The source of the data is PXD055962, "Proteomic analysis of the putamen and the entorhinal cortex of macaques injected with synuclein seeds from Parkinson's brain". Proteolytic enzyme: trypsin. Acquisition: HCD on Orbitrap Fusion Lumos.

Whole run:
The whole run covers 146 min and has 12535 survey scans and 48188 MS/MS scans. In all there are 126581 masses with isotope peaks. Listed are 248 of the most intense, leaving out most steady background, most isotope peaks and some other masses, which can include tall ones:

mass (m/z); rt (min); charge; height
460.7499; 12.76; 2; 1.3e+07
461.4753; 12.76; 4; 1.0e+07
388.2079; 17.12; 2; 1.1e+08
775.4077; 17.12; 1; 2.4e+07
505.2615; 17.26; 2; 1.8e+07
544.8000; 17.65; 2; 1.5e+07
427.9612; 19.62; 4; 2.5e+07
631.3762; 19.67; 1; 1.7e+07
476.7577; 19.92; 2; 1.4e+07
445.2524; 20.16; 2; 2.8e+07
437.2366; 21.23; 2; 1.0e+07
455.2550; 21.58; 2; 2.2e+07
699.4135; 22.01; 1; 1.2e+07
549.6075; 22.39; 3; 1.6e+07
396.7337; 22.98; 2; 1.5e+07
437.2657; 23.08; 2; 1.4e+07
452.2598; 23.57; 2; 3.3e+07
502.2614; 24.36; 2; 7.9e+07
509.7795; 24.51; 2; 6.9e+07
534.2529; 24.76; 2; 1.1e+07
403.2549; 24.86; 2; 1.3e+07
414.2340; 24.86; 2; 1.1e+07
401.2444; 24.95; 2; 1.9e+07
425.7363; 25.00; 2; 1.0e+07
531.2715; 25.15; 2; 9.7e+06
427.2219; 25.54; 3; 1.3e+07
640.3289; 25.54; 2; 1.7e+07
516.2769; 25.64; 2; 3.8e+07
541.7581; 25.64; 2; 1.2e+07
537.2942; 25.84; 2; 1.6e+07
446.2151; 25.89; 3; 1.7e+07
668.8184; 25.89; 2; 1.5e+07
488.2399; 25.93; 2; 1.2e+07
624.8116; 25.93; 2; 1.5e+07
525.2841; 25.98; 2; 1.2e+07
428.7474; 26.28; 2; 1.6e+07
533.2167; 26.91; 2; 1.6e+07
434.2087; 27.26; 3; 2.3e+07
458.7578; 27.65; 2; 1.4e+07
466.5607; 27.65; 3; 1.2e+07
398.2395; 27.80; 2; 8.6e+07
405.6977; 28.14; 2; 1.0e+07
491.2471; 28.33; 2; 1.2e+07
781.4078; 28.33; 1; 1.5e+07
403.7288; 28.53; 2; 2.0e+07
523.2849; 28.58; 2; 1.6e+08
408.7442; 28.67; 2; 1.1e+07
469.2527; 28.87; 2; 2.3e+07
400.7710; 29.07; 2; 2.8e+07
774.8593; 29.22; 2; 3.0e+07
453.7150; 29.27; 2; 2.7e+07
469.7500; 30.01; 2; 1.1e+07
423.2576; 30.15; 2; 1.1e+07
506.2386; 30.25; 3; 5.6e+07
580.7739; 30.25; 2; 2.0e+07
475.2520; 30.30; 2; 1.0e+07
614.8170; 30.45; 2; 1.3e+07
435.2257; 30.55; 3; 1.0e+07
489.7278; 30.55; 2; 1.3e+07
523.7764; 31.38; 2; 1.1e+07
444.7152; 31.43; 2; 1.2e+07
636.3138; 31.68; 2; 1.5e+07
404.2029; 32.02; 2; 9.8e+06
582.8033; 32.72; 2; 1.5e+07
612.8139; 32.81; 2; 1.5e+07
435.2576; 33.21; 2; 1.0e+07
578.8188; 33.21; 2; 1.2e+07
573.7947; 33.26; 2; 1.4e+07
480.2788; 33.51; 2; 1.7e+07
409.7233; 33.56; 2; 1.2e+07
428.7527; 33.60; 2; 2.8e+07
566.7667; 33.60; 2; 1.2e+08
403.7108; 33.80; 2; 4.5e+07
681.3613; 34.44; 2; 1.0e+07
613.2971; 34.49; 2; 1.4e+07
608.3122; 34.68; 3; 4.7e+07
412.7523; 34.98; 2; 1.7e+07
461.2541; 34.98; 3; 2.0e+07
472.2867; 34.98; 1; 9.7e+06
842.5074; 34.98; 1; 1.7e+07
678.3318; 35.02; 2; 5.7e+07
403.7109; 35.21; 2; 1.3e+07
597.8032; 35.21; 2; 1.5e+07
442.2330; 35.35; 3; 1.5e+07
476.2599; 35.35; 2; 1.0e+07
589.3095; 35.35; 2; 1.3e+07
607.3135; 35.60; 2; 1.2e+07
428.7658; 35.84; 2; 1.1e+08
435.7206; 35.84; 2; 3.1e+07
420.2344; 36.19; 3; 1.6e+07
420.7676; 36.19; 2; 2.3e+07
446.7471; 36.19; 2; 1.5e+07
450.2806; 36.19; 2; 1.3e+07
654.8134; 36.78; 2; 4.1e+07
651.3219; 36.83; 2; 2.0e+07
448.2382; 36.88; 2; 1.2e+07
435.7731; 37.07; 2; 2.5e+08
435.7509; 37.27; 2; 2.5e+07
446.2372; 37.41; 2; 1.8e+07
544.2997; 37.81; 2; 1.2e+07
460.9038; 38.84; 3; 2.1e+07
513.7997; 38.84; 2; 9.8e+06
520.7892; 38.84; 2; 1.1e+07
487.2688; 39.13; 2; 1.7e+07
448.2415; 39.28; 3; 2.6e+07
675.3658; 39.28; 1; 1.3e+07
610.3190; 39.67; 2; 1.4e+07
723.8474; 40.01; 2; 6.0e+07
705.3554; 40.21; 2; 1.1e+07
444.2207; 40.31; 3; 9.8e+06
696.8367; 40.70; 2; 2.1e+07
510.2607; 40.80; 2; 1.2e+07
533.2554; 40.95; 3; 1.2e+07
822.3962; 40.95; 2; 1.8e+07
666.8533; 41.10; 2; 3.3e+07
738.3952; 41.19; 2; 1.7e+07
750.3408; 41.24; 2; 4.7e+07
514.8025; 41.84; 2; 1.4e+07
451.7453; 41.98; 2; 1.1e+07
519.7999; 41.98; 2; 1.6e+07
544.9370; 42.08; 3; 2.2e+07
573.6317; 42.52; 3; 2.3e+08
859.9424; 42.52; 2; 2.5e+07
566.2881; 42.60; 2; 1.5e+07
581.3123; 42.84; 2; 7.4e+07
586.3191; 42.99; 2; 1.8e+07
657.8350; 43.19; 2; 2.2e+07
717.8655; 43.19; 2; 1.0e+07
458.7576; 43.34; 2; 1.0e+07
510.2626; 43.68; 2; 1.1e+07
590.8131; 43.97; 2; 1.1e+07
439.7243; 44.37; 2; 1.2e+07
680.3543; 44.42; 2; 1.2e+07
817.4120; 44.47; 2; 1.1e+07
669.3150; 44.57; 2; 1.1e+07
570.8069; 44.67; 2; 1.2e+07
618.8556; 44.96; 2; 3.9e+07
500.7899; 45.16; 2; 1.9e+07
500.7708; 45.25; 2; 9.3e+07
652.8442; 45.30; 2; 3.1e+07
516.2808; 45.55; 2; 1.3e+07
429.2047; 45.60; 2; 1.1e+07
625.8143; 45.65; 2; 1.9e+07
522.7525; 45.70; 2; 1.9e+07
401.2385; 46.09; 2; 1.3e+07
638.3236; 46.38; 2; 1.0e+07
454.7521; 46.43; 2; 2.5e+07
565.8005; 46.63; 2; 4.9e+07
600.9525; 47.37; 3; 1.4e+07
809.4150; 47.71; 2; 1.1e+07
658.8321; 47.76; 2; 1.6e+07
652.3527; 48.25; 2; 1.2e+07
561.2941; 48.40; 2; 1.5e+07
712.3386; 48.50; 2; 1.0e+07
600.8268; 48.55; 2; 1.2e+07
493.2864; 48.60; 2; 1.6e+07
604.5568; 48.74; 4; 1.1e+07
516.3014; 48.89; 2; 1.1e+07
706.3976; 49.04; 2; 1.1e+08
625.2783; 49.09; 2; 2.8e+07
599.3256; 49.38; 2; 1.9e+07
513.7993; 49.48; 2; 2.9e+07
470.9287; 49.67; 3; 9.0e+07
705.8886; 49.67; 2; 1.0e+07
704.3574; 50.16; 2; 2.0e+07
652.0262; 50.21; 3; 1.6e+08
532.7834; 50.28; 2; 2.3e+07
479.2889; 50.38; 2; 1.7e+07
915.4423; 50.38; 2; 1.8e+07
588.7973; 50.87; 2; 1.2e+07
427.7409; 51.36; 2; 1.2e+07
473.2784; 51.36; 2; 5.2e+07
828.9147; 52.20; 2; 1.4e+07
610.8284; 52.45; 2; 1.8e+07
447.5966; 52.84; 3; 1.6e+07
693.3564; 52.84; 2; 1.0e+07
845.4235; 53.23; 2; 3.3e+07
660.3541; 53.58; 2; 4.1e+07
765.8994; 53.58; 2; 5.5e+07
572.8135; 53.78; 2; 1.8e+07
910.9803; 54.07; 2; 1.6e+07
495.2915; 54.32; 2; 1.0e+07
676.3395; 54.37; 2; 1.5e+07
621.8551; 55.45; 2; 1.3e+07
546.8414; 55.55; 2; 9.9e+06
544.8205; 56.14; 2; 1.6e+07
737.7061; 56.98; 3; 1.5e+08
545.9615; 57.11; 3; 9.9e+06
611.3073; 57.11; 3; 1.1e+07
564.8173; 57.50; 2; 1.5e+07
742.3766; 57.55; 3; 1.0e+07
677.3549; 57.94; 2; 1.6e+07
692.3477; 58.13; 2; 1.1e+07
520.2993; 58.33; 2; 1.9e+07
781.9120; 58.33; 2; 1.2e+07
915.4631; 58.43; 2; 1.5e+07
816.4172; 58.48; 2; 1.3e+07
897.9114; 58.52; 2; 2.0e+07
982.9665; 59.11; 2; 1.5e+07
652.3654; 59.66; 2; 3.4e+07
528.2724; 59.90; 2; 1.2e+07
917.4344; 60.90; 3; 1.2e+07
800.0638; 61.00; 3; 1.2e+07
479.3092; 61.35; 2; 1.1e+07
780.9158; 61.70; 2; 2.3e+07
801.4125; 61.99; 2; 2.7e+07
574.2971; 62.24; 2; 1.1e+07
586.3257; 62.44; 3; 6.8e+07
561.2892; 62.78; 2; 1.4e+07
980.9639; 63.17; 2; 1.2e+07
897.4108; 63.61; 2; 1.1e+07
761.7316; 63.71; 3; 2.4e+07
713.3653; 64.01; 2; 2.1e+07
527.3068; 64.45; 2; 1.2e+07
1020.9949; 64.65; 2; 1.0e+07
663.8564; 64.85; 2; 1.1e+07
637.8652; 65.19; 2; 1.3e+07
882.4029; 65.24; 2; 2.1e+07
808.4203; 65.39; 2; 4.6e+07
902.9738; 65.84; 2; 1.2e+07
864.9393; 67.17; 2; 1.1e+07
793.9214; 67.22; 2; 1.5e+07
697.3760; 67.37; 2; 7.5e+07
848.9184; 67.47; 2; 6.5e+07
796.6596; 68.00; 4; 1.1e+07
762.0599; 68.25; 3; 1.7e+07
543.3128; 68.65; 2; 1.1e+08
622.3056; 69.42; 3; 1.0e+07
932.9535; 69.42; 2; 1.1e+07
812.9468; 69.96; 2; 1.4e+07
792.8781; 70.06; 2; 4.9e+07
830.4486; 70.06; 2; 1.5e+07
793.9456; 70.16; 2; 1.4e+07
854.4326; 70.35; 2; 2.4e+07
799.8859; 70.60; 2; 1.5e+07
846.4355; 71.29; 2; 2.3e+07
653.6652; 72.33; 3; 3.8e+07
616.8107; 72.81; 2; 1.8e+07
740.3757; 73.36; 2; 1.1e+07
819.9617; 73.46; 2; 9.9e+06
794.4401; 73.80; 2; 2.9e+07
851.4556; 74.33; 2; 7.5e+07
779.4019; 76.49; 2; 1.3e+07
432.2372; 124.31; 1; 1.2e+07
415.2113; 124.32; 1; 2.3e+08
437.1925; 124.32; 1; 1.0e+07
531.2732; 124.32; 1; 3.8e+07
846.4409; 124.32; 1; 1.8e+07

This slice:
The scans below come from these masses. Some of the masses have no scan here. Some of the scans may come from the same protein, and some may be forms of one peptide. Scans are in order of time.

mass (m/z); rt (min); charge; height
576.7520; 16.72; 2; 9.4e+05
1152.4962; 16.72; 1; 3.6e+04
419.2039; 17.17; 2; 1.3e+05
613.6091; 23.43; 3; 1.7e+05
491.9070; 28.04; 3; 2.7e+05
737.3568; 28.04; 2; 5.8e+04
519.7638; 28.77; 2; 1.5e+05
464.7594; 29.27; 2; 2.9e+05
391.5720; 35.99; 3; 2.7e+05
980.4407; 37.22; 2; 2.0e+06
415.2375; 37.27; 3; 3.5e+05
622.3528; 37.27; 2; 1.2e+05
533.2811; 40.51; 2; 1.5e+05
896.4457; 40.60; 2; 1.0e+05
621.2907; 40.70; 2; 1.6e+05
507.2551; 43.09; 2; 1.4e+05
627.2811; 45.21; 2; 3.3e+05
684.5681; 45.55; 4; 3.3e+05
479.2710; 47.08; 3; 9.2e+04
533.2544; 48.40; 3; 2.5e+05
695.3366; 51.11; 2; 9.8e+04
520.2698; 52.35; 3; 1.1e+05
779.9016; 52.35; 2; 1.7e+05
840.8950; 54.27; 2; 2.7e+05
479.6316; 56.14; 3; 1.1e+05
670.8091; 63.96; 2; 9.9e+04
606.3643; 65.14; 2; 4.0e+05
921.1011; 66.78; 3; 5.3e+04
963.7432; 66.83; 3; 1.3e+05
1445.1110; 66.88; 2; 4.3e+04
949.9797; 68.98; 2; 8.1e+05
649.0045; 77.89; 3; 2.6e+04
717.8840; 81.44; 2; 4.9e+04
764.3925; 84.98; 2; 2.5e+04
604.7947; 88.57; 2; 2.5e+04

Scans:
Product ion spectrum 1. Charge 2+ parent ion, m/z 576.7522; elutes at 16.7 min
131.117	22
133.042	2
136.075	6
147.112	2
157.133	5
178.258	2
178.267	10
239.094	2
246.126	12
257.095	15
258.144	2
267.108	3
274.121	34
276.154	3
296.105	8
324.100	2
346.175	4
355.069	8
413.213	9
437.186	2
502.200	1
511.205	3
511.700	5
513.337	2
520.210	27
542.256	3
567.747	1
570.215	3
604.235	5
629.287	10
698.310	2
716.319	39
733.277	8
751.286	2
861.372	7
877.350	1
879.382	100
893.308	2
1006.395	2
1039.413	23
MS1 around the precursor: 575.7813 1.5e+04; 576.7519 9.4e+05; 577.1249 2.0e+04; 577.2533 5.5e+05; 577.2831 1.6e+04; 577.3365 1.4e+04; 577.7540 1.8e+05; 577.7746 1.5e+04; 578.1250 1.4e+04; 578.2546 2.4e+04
Top hit: LC[Carbamidomethyl]YSSEHEK
Reliability: secure
Not ruled out: nothing close
Source protein: Glutathione S-transferase (A0A096N2L3, Papio anubis)
Interpreted peaks:
147.112  y1
276.154  y2
413.213  y3
542.256  y4
629.287  y5
716.319  y6
879.382  y7
1039.413  y8
520.210  y8++
274.121  b2
437.186  b3
877.350  b7
1006.395  b8
258.144  y2-H2O
698.310  y6-H2O
861.372  y7-H2O
511.205  y8-H2O++
511.700  y8-NH3++
246.126  a2
567.747  prec-H2O++
267.108  internal-EH
296.105  internal-C[Carbamidomethyl]Y-CO
324.100  internal-C[Carbamidomethyl]Y
133.042  imm C(cam)
136.075  imm Y

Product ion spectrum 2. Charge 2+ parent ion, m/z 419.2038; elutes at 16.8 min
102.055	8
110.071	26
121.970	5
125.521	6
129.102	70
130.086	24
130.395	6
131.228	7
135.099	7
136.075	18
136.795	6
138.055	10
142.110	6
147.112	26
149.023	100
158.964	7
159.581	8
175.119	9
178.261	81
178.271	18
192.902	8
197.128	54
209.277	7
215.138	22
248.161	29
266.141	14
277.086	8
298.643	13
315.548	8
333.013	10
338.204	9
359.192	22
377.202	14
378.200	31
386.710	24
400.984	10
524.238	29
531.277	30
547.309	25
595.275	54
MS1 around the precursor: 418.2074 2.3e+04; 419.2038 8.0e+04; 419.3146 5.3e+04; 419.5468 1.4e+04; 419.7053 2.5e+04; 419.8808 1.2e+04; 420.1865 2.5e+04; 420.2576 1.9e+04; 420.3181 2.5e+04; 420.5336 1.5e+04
Top hit: ELAM[Oxidation]ETK
Reliability: secure
Not ruled out: nothing close
Source protein: Vesicle-fusing ATPase (NSF, A0A096P679, Papio anubis)
Interpreted peaks:
147.112  y1
248.161  y2
377.202  y3
524.238  y4
595.275  y5
129.102  y1-H2O
130.086  y1-NH3
359.192  y3-H2O
531.277  y5-CH4SO
102.055  a1
215.138  a2

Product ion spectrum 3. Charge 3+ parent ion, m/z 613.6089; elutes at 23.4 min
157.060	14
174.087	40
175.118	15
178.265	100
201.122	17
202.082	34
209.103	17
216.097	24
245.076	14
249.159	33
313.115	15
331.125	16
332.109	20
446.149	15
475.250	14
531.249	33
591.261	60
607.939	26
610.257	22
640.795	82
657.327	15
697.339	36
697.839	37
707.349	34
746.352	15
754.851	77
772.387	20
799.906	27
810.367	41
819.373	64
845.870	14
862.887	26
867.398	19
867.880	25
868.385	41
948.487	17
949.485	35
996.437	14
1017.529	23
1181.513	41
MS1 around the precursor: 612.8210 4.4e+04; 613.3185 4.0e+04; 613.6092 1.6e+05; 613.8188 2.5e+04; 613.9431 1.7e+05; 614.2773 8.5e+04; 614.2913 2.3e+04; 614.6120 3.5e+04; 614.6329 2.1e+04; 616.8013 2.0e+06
Top hit: NSEDLVNAEEKHETHS
Reliability: secure
Not ruled out: nothing close
Source protein: Phosphodiesterase (PDE1A, A0A2I3N850, Papio anubis)
Interpreted peaks:
610.257  y5
867.398  y7
996.437  y8
1181.513  y10
591.261  y10++
640.795  y11++
697.339  y12++
754.851  y13++
819.373  y14++
862.887  y15++
202.082  b2
331.125  b3
446.149  b4
810.367  y14-H2O++
313.115  b3-H2O
174.087  a2
607.939  prec-NH3+++
245.076  internal-ED
332.109  internal-SED
697.839  y12++ isotope

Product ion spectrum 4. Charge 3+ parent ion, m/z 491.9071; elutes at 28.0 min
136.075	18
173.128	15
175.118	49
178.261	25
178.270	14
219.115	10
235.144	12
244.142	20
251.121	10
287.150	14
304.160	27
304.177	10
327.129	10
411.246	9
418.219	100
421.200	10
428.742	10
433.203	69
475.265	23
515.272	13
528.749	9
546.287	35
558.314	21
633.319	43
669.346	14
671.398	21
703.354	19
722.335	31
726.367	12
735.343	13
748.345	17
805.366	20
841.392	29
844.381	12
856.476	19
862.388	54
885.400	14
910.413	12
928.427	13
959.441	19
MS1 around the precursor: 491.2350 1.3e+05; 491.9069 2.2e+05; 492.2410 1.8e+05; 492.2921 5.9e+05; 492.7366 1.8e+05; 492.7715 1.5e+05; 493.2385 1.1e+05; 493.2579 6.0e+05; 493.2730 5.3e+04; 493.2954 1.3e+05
Top hit: FRNPPGGDSLEER
Reliability: secure
Not ruled out: nothing close
Source protein: Cell cycle control protein 50A (TMEM30A, A0A096NYP1, Papio anubis)
Interpreted peaks:
175.118  y1
304.160  y2
433.203  y3
546.287  y4
633.319  y5
748.345  y6
805.366  y7
862.388  y8
959.441  y9
528.749  y10++
304.177  b2
418.219  b3
515.272  b4
669.346  b6
726.367  b7
841.392  b8
421.200  b8++
928.427  b9
844.381  y8-H2O
287.150  b2-NH3
910.413  b9-H2O
327.129  internal-PGGD

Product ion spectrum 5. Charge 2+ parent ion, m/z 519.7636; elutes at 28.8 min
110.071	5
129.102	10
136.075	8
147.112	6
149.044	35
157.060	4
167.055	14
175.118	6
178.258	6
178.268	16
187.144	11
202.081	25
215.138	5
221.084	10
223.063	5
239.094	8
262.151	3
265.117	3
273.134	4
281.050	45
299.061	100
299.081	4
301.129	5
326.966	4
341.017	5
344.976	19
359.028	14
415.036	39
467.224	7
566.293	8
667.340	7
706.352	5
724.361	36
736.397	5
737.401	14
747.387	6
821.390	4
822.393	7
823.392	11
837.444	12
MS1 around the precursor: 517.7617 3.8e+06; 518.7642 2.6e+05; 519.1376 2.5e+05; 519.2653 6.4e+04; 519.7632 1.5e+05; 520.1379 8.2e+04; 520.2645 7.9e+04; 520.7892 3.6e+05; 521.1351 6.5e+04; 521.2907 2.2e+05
Top hit: SNIGTVYER
Reliability: secure
Not ruled out: nothing close
Source protein: MAP kinase-activating death domain protein (MADD, A0A2I3M899, Papio anubis)
Interpreted peaks:
175.118  y1
467.224  y3
566.293  y4
667.340  y5
724.361  y6
837.444  y7
202.081  b2
706.352  y6-H2O
136.075  imm Y

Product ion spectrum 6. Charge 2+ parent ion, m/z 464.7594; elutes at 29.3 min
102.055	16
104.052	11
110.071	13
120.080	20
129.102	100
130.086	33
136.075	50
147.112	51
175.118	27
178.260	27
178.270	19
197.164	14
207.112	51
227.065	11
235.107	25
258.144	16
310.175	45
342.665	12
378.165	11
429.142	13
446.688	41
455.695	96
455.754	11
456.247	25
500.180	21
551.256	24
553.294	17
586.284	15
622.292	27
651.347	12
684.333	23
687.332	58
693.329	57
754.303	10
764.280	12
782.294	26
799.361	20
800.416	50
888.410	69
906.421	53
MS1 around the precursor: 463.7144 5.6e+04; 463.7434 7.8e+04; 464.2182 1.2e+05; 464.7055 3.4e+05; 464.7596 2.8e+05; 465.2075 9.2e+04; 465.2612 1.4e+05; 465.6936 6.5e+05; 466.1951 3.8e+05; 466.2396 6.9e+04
Top hit: KLTFEYK
Reliability: secure
Not ruled out: nothing close
Source protein: Serine/threonine-protein phosphatase 2A activator (PPP2R4, B0CM96, Papio anubis)
Interpreted peaks:
147.112  y1
310.175  y2
586.284  y4
687.332  y5
800.416  y6
129.102  y1-H2O
130.086  y1-NH3
455.754  prec-H2O++
456.247  prec-NH3++
378.165  internal-TFE
102.055  imm E
120.080  imm F
136.075  imm Y

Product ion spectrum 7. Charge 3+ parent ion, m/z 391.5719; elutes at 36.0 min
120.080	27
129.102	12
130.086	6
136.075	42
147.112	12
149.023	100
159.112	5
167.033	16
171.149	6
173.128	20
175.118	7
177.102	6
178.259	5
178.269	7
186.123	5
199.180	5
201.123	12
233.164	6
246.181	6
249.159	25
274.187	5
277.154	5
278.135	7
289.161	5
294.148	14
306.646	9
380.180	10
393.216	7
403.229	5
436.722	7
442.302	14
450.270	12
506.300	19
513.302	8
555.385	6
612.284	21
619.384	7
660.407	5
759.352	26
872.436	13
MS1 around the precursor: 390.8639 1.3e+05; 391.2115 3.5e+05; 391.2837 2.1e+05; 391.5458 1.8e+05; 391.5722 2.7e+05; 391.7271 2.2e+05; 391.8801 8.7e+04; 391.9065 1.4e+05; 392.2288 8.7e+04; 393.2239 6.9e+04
Top hit: VVK[Carbamidomethyl]EPLGFVK
Reliability: outside chance
Not ruled out: [Carbamidomethyl]-VVKEPLGFVK [outside chance]
Source protein: Synaptophysin (SYP, A0A096MN00, Papio anubis), if the peptide is right
Interpreted peaks (best match):
147.112  y1
246.181  y2
450.270  y4
660.407  y6
513.302  b4
129.102  y1-H2O
130.086  y1-NH3
171.149  a2
120.080  imm F

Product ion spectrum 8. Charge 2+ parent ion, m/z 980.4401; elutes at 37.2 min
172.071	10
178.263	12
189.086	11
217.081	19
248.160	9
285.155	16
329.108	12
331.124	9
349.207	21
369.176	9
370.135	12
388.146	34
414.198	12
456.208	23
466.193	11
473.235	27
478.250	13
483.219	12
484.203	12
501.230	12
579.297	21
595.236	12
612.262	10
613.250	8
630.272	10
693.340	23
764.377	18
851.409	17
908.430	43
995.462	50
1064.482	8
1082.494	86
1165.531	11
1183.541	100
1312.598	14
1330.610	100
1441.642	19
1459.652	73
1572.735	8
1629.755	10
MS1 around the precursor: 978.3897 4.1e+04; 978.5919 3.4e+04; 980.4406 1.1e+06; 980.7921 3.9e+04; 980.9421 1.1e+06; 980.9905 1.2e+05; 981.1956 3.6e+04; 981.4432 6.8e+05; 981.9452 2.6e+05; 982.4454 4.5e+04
Top hit: SENGLEFTSSGSANTETTK
Reliability: secure
Not ruled out: nothing close
Source protein: Non-selective voltage-gated ion channel VDAC1 (VDAC1, A0A096NAT2, Papio anubis)
Interpreted peaks:
248.160  y2
349.207  y3
478.250  y4
579.297  y5
693.340  y6
764.377  y7
851.409  y8
908.430  y9
995.462  y10
1082.494  y11
1183.541  y12
1330.610  y13
1459.652  y14
1572.735  y15
1629.755  y16
217.081  b2
331.124  b3
388.146  b4
501.230  b5
630.272  b6
1064.482  y11-H2O
1165.531  y12-H2O
1312.598  y13-H2O
1441.642  y14-H2O
370.135  b4-H2O
483.219  b5-H2O
484.203  b5-NH3
612.262  b6-H2O
613.250  b6-NH3
189.086  a2
473.235  a5
172.071  internal-NG
285.155  internal-NGL
414.198  internal-ENGL

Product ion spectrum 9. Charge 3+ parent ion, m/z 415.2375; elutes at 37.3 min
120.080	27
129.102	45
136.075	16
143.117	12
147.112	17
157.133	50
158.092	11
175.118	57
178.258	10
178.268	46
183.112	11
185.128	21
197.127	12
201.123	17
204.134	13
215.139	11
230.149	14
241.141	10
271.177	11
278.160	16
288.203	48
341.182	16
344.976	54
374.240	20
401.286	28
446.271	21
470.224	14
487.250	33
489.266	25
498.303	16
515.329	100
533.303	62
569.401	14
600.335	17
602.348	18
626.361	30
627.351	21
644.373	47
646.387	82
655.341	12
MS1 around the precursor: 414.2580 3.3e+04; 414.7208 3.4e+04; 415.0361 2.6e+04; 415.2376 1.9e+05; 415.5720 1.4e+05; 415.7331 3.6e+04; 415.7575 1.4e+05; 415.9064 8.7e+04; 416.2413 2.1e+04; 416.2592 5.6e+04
Top hit: TKEQIENLLR
Reliability: secure
Not ruled out: nothing close
Source protein: Glucose 1,6-bisphosphate synthase (PGM2L1, A0A096MUB3, Papio anubis)
Interpreted peaks:
175.118  y1
288.203  y2
401.286  y3
515.329  y4
644.373  y5
230.149  b2
487.250  b4
600.335  b5
158.092  y1-NH3
271.177  y2-NH3
498.303  y4-NH3
626.361  y5-H2O
627.351  y5-NH3
341.182  b3-H2O
470.224  b4-NH3

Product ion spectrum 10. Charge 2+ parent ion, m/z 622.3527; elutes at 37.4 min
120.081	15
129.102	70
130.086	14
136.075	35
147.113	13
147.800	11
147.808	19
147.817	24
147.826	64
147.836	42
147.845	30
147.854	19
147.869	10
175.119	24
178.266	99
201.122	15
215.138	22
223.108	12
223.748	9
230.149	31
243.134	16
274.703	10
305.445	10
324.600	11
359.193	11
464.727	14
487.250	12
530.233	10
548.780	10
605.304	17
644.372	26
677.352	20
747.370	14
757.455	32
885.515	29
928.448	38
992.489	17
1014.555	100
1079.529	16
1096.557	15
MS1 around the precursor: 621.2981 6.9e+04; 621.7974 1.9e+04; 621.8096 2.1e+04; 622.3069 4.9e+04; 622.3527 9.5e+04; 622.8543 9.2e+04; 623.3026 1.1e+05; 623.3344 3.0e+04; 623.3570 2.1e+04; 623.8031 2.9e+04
Same neutral mass as scan 9, at another charge and at about the same time. The peaks in common include scan 9's b2, b4, y1 and y5.
Top hit: TKEQIENLLR
Reliability: secure
Not ruled out: nothing close
Source protein: Glucose 1,6-bisphosphate synthase (PGM2L1, A0A096MUB3, Papio anubis)
Interpreted peaks:
175.119  y1
644.372  y5
757.455  y6
885.515  y7
1014.555  y8
230.149  b2
359.193  b3
487.250  b4

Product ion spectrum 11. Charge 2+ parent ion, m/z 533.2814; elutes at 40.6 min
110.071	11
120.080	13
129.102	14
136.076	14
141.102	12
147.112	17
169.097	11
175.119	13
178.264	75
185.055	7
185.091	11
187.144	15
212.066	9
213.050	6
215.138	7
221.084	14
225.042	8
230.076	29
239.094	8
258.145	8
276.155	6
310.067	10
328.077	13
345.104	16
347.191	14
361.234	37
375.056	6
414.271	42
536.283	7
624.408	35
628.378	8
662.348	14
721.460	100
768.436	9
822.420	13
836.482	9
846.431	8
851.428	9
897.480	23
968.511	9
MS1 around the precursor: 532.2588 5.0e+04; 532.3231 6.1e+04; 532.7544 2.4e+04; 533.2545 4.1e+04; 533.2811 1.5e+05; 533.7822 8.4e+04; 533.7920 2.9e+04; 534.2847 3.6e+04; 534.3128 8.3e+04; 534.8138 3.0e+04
Top hit: DNDPPIPVAK
Reliability: secure
Not ruled out: nothing close
Source protein: Protein disulfide-isomerase A4 (PDIA4, A0A2I3M9U8, Papio anubis)
Interpreted peaks:
147.112  y1
414.271  y4
624.408  y6
721.460  y7
361.234  y7++
836.482  y8
230.076  b2
345.104  b3
129.102  y1-H2O
212.066  b2-H2O
213.050  b2-NH3
328.077  b3-NH3

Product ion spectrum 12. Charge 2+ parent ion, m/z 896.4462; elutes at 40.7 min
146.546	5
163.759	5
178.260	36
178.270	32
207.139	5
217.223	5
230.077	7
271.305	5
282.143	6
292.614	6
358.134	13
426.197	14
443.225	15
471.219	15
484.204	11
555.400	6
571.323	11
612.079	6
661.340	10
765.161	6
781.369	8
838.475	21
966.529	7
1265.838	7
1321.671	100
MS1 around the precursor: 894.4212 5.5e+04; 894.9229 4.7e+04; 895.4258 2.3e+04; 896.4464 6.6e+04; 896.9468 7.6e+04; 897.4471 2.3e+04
Top hit: AGDNIPEEQPVAPTPTR
Reliability: probable
Not ruled out: nothing close
Source protein: Thioredoxin-related transmembrane protein 2 (TMX2, A0A096N8F9, Papio anubis)
Interpreted peaks:
571.323  y5
838.475  y8
966.529  y9
1321.671  y12
661.340  y12++
358.134  b4
471.219  b5
443.225  a5
230.077  internal-DN
484.204  internal-PEEQ

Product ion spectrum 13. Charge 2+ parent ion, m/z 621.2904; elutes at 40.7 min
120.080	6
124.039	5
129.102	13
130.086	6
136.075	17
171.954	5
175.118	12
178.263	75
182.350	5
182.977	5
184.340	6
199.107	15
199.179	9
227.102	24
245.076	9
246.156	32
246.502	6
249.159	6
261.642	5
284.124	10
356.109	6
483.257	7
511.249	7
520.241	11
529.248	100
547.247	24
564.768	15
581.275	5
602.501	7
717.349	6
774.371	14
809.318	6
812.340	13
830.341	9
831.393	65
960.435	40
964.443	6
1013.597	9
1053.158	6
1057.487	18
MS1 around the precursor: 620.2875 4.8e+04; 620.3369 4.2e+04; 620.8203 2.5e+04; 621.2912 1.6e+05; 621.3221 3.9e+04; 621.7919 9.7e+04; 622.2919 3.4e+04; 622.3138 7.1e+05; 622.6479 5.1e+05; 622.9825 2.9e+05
Top hit: [Acetyl]-AAPEGGGLGEDAR
Reliability: secure
Not ruled out: nothing close
Source protein: Phosphopentomutase (PGM2, A0A096NZM9, Papio anubis)
Interpreted peaks:
175.118  y1
246.156  y2
547.247  y5
717.349  y7
774.371  y8
831.393  y9
960.435  y10
1057.487  y11
529.248  y11++
564.768  y12++
520.241  y11-H2O++
199.107  internal-PE-CO
227.102  internal-PE
245.076  internal-ED
284.124  internal-PEG
511.249  internal-PEGGGL

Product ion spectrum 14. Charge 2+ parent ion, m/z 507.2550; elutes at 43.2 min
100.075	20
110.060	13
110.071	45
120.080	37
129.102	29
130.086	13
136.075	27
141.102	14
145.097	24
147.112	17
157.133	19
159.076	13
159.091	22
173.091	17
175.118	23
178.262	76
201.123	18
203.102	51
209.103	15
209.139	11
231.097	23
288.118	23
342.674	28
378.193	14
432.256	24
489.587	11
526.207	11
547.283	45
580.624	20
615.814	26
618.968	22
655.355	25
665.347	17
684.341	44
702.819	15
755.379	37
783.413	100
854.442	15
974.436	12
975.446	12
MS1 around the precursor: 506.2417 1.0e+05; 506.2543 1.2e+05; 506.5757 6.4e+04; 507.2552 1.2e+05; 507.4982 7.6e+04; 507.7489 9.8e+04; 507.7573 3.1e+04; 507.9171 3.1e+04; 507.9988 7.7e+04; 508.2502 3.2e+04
Top hit: TEGAFGLYR
Reliability: uncertain
Not ruled out: nothing close
Source protein: Mitochondrial adenyl nucleotide antiporter SLC25A25 (SLC25A25, A0A2I3N1G5, Papio anubis), if the peptide is right
Interpreted peaks:
175.118  y1
655.355  y5
783.413  y7
231.097  b2
288.118  b3
203.102  a2
120.080  imm F
136.075  imm Y

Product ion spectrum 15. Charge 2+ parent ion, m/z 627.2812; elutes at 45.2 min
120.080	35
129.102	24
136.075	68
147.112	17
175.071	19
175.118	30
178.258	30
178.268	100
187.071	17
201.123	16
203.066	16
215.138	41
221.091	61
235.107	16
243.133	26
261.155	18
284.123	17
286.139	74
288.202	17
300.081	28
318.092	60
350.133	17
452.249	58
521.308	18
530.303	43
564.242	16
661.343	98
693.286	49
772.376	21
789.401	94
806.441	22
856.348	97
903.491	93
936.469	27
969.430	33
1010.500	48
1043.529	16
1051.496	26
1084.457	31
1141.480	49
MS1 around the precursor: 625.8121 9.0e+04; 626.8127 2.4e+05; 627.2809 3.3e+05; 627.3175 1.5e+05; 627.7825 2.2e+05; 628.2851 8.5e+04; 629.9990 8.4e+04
Top hit: DSDFQMNQLR
Reliability: secure
Not ruled out: nothing close
Source protein: Serotransferrin (TF, A0A8I5MY54, Papio anubis)
Interpreted peaks:
175.118  y1
288.202  y2
530.303  y4
661.343  y5
789.401  y6
936.469  y7
1051.496  y8
203.066  b2
318.092  b3
772.376  y6-NH3
300.081  b3-H2O
175.071  a2
350.133  internal-SDF
120.080  imm F
Further peaks fit a co-eluting peptide: LGDLYEEEMR/2 at m/z 627.78, with b3 286.139, y4 564.242, y5 693.286, y6 856.348, y7 969.430, y8 1084.457, y9 1141.480

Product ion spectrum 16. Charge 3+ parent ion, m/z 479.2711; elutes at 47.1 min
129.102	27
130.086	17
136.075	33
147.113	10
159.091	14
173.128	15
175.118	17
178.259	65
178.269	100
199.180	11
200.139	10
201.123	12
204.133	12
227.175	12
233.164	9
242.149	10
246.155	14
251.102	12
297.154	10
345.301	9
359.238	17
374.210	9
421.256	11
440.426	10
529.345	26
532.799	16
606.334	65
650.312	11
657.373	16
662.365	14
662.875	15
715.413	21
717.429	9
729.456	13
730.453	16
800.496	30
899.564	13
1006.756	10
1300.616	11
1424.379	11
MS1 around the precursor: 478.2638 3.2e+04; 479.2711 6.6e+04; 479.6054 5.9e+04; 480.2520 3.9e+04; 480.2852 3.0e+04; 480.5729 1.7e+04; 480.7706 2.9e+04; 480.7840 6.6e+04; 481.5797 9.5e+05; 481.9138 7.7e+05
Top hit: LNDGHVASLGLLAR
Reliability: secure
Not ruled out: nothing close
Source protein: Ras protein specific guanine nucleotide releasing factor 1 (RASGRF1, A0A8I5NE34, Papio anubis)
Interpreted peaks:
175.118  y1
246.155  y2
359.238  y3
529.345  y5
729.456  y7
800.496  y8
899.564  y9
200.139  a2

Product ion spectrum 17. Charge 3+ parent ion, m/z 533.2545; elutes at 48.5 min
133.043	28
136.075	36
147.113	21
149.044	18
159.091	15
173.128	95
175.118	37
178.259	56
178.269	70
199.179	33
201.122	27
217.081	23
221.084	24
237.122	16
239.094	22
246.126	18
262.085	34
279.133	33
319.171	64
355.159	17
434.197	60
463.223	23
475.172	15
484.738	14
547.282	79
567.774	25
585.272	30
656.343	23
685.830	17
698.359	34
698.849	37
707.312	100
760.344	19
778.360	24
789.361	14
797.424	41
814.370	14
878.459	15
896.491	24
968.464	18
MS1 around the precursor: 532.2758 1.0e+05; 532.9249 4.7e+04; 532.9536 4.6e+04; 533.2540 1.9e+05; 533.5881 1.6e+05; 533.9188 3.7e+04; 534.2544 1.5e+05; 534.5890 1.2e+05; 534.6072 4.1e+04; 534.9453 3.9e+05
Top hit: EKDYELLC[Carbamidomethyl]LDGSR
Reliability: secure
Not ruled out: nothing close
Source protein: Serotransferrin (TF, A0A8I5MY54, Papio anubis)
Interpreted peaks:
175.118  y1
319.171  y3
434.197  y4
547.282  y5
707.312  y6
778.360  b6
355.159  b3-H2O
760.344  b6-H2O
133.043  imm C(cam)
136.075  imm Y

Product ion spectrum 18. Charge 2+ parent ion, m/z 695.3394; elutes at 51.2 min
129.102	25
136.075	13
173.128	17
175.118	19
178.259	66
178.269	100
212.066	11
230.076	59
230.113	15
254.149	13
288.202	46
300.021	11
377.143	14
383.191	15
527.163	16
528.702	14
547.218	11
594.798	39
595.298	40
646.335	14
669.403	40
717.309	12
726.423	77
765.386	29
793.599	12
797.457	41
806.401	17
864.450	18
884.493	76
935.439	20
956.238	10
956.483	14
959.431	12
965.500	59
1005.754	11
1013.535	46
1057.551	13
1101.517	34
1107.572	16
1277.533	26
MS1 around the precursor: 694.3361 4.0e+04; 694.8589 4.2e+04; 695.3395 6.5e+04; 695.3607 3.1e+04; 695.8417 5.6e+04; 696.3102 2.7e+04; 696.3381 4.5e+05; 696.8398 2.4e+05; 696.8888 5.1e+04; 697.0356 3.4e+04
Top hit: DNFESAGPLANVR
Reliability: secure
Not ruled out: nothing close
Source protein: Nitric oxide synthase 1 (NOS1, A0A096N287, Papio anubis)
Interpreted peaks:
175.118  y1
669.403  y6
726.423  y7
797.457  y8
884.493  y9
1013.535  y10
230.076  b2
377.143  b3
212.066  b2-H2O

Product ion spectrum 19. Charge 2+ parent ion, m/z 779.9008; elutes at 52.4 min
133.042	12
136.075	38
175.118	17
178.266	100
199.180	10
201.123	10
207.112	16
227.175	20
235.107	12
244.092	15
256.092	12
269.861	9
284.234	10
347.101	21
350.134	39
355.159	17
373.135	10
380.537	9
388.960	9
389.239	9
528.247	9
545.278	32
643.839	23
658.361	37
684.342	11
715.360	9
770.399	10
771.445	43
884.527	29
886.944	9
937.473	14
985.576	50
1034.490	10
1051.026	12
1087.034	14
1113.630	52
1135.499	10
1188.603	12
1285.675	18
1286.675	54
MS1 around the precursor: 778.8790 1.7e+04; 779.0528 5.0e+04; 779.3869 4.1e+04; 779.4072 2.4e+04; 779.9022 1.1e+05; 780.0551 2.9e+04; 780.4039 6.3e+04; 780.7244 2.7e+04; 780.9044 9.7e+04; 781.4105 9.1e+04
Top hit: ADC[Carbamidomethyl]VQTLLLNQQR
Reliability: secure
Not ruled out: nothing close
Source protein: Serotransferrin (TF, A0A8I5MY54, Papio anubis)
Interpreted peaks:
175.118  y1
545.278  y4
658.361  y5
771.445  y6
884.527  y7
985.576  y8
1113.630  y9
347.101  b3
528.247  y4-NH3
133.042  imm C(cam)

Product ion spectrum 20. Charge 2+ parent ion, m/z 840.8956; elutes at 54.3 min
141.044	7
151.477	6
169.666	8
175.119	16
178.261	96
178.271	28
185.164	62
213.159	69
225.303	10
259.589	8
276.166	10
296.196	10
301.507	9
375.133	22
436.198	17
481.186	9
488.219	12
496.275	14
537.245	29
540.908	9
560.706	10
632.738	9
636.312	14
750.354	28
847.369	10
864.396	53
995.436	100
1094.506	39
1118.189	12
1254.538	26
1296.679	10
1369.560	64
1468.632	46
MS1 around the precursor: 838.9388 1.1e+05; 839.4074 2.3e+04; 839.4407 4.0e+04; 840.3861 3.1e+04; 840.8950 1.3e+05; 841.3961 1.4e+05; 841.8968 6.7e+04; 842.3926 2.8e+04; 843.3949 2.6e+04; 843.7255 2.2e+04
Top hit: LVVDC[Carbamidomethyl]VMNNVTC[Carbamidomethyl]TR
Reliability: secure
Not ruled out: nothing close
Source protein: Fatty acid binding protein 5 (FABP5, A0A096NZ55, Papio anubis)
Interpreted peaks:
175.119  y1
276.166  y2
436.198  y3
537.245  y4
636.312  y5
750.354  y6
864.396  y7
995.436  y8
1094.506  y9
1254.538  y10
1369.560  y11
1468.632  y12
213.159  b2
847.369  y7-NH3
185.164  a2
375.133  internal-VDC[Carbamidomethyl]

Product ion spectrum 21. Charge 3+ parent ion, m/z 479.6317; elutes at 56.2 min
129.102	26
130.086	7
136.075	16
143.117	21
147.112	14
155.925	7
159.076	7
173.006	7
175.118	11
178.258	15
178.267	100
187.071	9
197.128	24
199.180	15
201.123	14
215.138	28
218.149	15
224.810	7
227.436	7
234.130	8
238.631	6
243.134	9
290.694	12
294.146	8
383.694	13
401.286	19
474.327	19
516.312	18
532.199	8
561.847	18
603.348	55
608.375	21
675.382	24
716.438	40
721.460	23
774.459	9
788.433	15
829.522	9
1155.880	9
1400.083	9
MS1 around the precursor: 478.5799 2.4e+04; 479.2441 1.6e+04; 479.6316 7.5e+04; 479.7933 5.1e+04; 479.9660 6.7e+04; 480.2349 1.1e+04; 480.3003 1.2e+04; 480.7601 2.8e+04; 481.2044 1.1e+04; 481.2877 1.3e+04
Top hit: VSKPPVIISDLIR
Reliability: secure
Not ruled out: nothing close
Source protein: Nitric oxide synthase 1 (NOS1, A0A096N287, Papio anubis)
Interpreted peaks:
175.118  y1
401.286  y3
516.312  y4
603.348  y5
716.438  y6
829.522  y7
561.847  y10++
608.375  b6
721.460  b7

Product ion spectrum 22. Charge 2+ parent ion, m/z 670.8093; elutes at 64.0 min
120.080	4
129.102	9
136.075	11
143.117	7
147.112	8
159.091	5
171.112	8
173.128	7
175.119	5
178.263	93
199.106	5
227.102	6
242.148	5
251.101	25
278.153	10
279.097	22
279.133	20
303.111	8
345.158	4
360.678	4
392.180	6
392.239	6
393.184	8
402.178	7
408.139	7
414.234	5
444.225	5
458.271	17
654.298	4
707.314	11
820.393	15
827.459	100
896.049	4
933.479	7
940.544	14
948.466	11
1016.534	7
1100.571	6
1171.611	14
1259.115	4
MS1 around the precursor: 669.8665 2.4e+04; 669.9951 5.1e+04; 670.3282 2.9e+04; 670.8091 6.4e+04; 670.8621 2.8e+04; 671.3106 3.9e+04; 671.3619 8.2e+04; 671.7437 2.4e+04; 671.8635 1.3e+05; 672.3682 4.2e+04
Top hit: DYELLC[Carbamidomethyl]LDGSR
Reliability: secure
Not ruled out: nothing close
Source protein: Serotransferrin (TF, A0A8I5MY54, Papio anubis)
Interpreted peaks:
175.119  y1
707.314  y6
820.393  y7
933.479  y8
279.097  b2
408.139  b3
345.158  y6-H2O++
251.101  a2
136.075  imm Y
Further peaks fit a co-eluting peptide: VAAC[Carbamidomethyl]LPIDDVLR/2 at m/z 671.36, with b2 171.112, b3 242.148, b4 402.178, y7 827.459, y8 940.544, y9 1100.571, y10 1171.611

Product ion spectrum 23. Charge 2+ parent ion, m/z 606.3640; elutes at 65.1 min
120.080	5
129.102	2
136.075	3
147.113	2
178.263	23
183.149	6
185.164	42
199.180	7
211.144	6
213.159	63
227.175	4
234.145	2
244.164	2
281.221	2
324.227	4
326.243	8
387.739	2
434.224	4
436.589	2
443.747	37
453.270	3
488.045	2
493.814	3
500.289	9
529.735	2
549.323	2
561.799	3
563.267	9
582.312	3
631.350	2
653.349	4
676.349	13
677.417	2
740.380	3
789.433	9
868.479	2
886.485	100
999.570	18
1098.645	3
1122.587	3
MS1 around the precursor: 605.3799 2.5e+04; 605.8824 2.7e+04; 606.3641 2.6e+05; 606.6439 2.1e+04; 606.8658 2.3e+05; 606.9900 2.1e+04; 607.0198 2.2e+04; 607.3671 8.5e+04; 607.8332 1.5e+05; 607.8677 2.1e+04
Top hit: IVIPLIEEASK
Reliability: secure
Not ruled out: nothing close
Source protein: Phosphodiesterase (PDE1A, A0A2I3N850, Papio anubis)
Interpreted peaks:
147.113  y1
234.145  y2
434.224  y4
563.267  y5
676.349  y6
789.433  y7
886.485  y8
443.747  y8++
999.570  y9
500.289  y9++
1098.645  y10
213.159  b2
326.243  b3
129.102  y1-H2O
868.479  y8-H2O
185.164  a2
183.149  internal-IP-CO
199.180  internal-LI-CO
211.144  internal-IP
227.175  internal-LI
324.227  internal-IPL
453.270  internal-PLIE
582.312  internal-PLIEE
653.349  internal-PLIEEA

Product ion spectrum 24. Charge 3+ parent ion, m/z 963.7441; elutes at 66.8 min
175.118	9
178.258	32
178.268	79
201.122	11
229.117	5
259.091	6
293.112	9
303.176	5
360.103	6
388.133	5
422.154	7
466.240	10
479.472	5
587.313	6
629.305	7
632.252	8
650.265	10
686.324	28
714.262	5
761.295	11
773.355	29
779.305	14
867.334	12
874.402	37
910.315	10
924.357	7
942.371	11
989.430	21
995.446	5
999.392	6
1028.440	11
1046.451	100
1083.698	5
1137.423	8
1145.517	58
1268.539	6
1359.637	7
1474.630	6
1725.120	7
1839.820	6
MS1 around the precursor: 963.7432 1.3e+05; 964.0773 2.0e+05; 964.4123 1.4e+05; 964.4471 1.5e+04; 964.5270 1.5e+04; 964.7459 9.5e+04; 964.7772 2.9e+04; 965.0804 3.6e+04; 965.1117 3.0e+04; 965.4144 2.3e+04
Top hit: EVYEEEYGSSLEDDVVGDTSGYYQR
Reliability: secure
Not ruled out: nothing close
Source protein: Annexin (ANXA5, A0A096NA81, Papio anubis)
Interpreted peaks:
175.118  y1
303.176  y2
466.240  y3
629.305  y4
686.324  y5
773.355  y6
874.402  y7
989.430  y8
1046.451  y9
1145.517  y10
1474.630  y13
229.117  b2
650.265  b5
779.305  b6
942.371  b7
999.392  b8
1028.440  y9-H2O
632.252  b5-H2O
761.295  b6-H2O
924.357  b7-H2O
1268.539  b11-H2O
201.122  a2
259.091  internal-EE
293.112  internal-YE
360.103  internal-EDD
388.133  internal-EEE
422.154  internal-YEE

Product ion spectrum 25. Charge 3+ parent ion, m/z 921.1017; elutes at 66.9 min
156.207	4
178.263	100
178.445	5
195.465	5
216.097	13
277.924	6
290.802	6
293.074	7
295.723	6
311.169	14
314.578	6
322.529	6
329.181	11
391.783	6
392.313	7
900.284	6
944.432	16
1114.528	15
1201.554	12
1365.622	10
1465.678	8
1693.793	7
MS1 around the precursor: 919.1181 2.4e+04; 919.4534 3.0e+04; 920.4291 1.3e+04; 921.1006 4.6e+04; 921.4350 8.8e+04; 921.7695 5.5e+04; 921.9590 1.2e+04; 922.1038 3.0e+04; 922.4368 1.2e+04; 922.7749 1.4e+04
Top hit: NTLNPVWNEDLTYSGITDDDITHK
Reliability: probable
Not ruled out: nothing close
Source protein: Double C2-like domain-containing protein (DOC2A, A0A096NML3, Papio anubis)
Interpreted peaks:
944.432  y8
1114.528  y10
1201.554  y11
1465.678  y13
1693.793  y15
216.097  b2
329.181  b3
311.169  b3-H2O

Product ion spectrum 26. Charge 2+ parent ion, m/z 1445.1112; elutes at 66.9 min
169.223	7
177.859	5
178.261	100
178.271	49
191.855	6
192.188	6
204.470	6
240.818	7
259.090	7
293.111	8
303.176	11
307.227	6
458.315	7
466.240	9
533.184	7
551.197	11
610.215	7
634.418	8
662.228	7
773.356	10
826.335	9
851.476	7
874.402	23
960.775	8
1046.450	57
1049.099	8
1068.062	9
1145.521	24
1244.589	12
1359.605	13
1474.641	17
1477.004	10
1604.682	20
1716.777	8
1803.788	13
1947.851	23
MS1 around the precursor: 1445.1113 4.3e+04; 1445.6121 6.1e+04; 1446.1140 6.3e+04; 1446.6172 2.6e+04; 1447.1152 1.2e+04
The same neutral mass as scan 24, in a different charge state and at about the same time. Shared peaks include that scan's y2, y3, y6, y7, y9, y10 and y13.
Top hit: EVYEEEYGSSLEDDVVGDTSGYYQR
Reliability: secure
Not ruled out: nothing close
Source protein: Annexin (ANXA5, A0A096NA81, Papio anubis)
Interpreted peaks:
303.176  y2
466.240  y3
773.356  y6
874.402  y7
1046.450  y9
1145.521  y10
1244.589  y11
1359.605  y12
1474.641  y13
1716.777  y15
1803.788  y16
1947.851  y18
259.090  internal-EE
293.111  internal-YE
551.197  internal-YEEE

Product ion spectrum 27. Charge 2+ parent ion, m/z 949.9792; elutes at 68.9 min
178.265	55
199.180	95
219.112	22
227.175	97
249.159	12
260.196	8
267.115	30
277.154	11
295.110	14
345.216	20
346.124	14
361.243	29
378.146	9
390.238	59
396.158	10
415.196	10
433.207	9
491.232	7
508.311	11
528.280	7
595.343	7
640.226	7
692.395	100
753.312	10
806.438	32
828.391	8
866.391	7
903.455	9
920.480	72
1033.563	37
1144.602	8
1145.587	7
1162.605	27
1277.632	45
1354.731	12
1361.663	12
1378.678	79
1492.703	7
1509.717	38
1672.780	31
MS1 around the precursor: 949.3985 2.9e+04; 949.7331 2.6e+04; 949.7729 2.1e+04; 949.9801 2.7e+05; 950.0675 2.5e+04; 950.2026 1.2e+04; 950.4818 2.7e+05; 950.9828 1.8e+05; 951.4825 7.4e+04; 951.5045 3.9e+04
Top hit: ILYMTDEINNPSFTIK
Reliability: secure
Not ruled out: nothing close
Source protein: Cytochrome c oxidase subunit 2 (MT-CO2, P68297, Papio anubis)
Interpreted peaks:
260.196  y2
361.243  y3
508.311  y4
595.343  y5
692.395  y6
806.438  y7
920.480  y8
1033.563  y9
1162.605  y10
1277.632  y11
1378.678  y12
1509.717  y13
1672.780  y14
227.175  b2
390.238  b3
866.391  b7
903.455  y8-NH3
1144.602  y10-H2O
1145.587  y10-NH3
1361.663  y12-NH3
1492.703  y13-NH3
199.180  a2
249.159  internal-LY-CO
267.115  internal-YM-CO
277.154  internal-LY
295.110  internal-YM
346.124  internal-TDE
378.146  internal-YMT-H2O
396.158  internal-YMT
433.207  internal-PSFT

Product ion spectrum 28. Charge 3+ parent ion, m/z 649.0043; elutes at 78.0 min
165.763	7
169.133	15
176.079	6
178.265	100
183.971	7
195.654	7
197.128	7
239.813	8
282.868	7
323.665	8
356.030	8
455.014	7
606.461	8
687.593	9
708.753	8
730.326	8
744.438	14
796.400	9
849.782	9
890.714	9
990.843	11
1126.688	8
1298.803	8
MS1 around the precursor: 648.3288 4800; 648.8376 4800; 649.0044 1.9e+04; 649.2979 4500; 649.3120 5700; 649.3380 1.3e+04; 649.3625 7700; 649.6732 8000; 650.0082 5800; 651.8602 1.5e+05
Top hit: NQDDSSLLNLTPYPLVR
Reliability: uncertain
Not ruled out: nothing close
Source protein: Regulator of G protein signaling 7 binding protein (RGS7BP, A0A096MN36, Papio anubis), if the peptide is right
Interpreted peaks:
744.438  y6
1298.803  y11

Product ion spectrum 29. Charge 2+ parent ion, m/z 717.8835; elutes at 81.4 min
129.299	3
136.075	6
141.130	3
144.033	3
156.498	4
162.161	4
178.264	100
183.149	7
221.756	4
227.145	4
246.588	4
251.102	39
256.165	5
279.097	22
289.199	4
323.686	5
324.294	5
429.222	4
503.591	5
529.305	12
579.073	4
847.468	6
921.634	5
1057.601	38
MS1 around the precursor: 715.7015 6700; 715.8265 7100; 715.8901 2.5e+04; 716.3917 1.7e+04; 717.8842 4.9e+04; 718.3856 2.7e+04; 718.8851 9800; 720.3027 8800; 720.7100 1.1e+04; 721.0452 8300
Top hit: DYVPLNSILSWK
Reliability: probable
Not ruled out: nothing close
Source protein: Mono-ADP ribosylhydrolase 2 (MACROD2, A0A8I5R1L2, Papio anubis)
Interpreted peaks:
847.468  y7
1057.601  y9
529.305  y9++
279.097  b2
251.102  a2
136.075  imm Y

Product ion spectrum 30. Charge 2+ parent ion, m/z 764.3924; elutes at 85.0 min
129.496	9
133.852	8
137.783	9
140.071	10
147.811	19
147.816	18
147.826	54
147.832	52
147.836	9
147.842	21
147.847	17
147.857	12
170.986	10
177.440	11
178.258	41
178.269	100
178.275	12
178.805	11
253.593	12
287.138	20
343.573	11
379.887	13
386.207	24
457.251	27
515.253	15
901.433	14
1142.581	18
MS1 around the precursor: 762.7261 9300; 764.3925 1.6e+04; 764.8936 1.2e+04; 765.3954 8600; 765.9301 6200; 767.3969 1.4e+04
Top hit: [Acetyl]-PFVELDTNLPANR
Reliability: probable
Not ruled out: nothing close
Source protein: D-dopachrome decarboxylase (A0A2I3LT26, Papio anubis)
Interpreted peaks:
457.251  y4
1142.581  y10
140.071  b1
287.138  b2
386.207  b3
515.253  b4

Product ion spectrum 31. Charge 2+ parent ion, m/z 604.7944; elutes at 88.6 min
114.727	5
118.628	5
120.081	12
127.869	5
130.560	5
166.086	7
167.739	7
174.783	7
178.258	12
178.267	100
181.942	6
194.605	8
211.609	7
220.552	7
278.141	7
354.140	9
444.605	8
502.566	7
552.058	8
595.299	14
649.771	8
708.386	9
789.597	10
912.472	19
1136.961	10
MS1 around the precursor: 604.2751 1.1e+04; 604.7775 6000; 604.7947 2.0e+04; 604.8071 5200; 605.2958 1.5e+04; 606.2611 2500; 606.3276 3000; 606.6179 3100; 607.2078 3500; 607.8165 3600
Top hit: WNLAEWFSR
Reliability: uncertain
Not ruled out: nothing close
Source protein: NLR family member X1 (NLRX1, A0A096NC78, Papio anubis), if the peptide is right
Interpreted peaks:
595.299  y4
120.081  imm F

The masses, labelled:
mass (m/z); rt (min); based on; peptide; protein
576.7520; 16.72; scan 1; LC[Carbamidomethyl]YSSEHEK; Glutathione S-transferase (A0A096N2L3)
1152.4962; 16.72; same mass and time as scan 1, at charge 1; LC[Carbamidomethyl]YSSEHEK; Glutathione S-transferase (A0A096N2L3)
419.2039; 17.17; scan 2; ELAM[Oxidation]ETK; NSF
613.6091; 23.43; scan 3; NSEDLVNAEEKHETHS; PDE1A
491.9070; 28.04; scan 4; FRNPPGGDSLEER; TMEM30A
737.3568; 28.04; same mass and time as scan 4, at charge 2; FRNPPGGDSLEER; TMEM30A
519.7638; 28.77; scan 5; SNIGTVYER; MADD
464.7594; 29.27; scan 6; KLTFEYK; PPP2R4
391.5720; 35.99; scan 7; VVK[Carbamidomethyl]EPLGFVK (only a guess); SYP, if the peptide is right
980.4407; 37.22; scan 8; SENGLEFTSSGSANTETTK; VDAC1
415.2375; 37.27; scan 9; TKEQIENLLR; PGM2L1
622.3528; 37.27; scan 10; TKEQIENLLR; PGM2L1
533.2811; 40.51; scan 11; DNDPPIPVAK; PDIA4
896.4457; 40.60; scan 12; AGDNIPEEQPVAPTPTR; TMX2
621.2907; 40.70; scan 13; [Acetyl]-AAPEGGGLGEDAR; PGM2
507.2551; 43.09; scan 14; TEGAFGLYR (only a guess); SLC25A25, if the peptide is right
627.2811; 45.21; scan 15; DSDFQMNQLR; Serotransferrin (A0A8I5MY54)
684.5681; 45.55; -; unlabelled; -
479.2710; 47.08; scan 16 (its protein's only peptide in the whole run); LNDGHVASLGLLAR; RASGRF1 (rests on one peptide)
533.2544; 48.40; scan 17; EKDYELLC[Carbamidomethyl]LDGSR; Serotransferrin (A0A8I5MY54)
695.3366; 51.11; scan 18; DNFESAGPLANVR; NOS1
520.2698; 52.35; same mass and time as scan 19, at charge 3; ADC[Carbamidomethyl]VQTLLLNQQR; Serotransferrin (A0A8I5MY54)
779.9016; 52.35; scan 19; ADC[Carbamidomethyl]VQTLLLNQQR; Serotransferrin (A0A8I5MY54)
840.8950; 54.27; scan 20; LVVDC[Carbamidomethyl]VMNNVTC[Carbamidomethyl]TR; FABP5
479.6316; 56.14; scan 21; VSKPPVIISDLIR; NOS1
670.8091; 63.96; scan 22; DYELLC[Carbamidomethyl]LDGSR; Serotransferrin (A0A8I5MY54)
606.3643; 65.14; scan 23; IVIPLIEEASK; PDE1A
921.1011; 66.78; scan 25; NTLNPVWNEDLTYSGITDDDITHK; DOC2A
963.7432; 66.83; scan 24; EVYEEEYGSSLEDDVVGDTSGYYQR; ANXA5
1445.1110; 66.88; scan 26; EVYEEEYGSSLEDDVVGDTSGYYQR; ANXA5
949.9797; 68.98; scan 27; ILYMTDEINNPSFTIK; MT-CO2
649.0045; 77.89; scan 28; NQDDSSLLNLTPYPLVR (uncertain); RGS7BP, if the peptide is right
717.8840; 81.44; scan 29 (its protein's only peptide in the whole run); DYVPLNSILSWK; MACROD2 (rests on one peptide)
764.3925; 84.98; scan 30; [Acetyl]-PFVELDTNLPANR; D-dopachrome decarboxylase (A0A2I3LT26)
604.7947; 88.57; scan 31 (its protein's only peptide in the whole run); WNLAEWFSR (uncertain); NLRX1, if the peptide is right (rests on one peptide)

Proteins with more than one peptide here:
- Scans 3 and 23: 2 peptides of Phosphodiesterase (PDE1A, A0A2I3N850, Papio anubis). These scans cover residues 439-449 and 530-545 of its 545 residues.
- Scans 15, 17, 19 and 22: 4 peptides of Serotransferrin (TF, A0A8I5MY54, Papio anubis). These scans cover residues 288-297, 765-777 and 803-815 of its 891 residues.
- Scans 18 and 21: 2 peptides of Nitric oxide synthase 1 (NOS1, A0A096N287, Papio anubis). These scans cover residues 36-48 and 905-917 of its 1468 residues.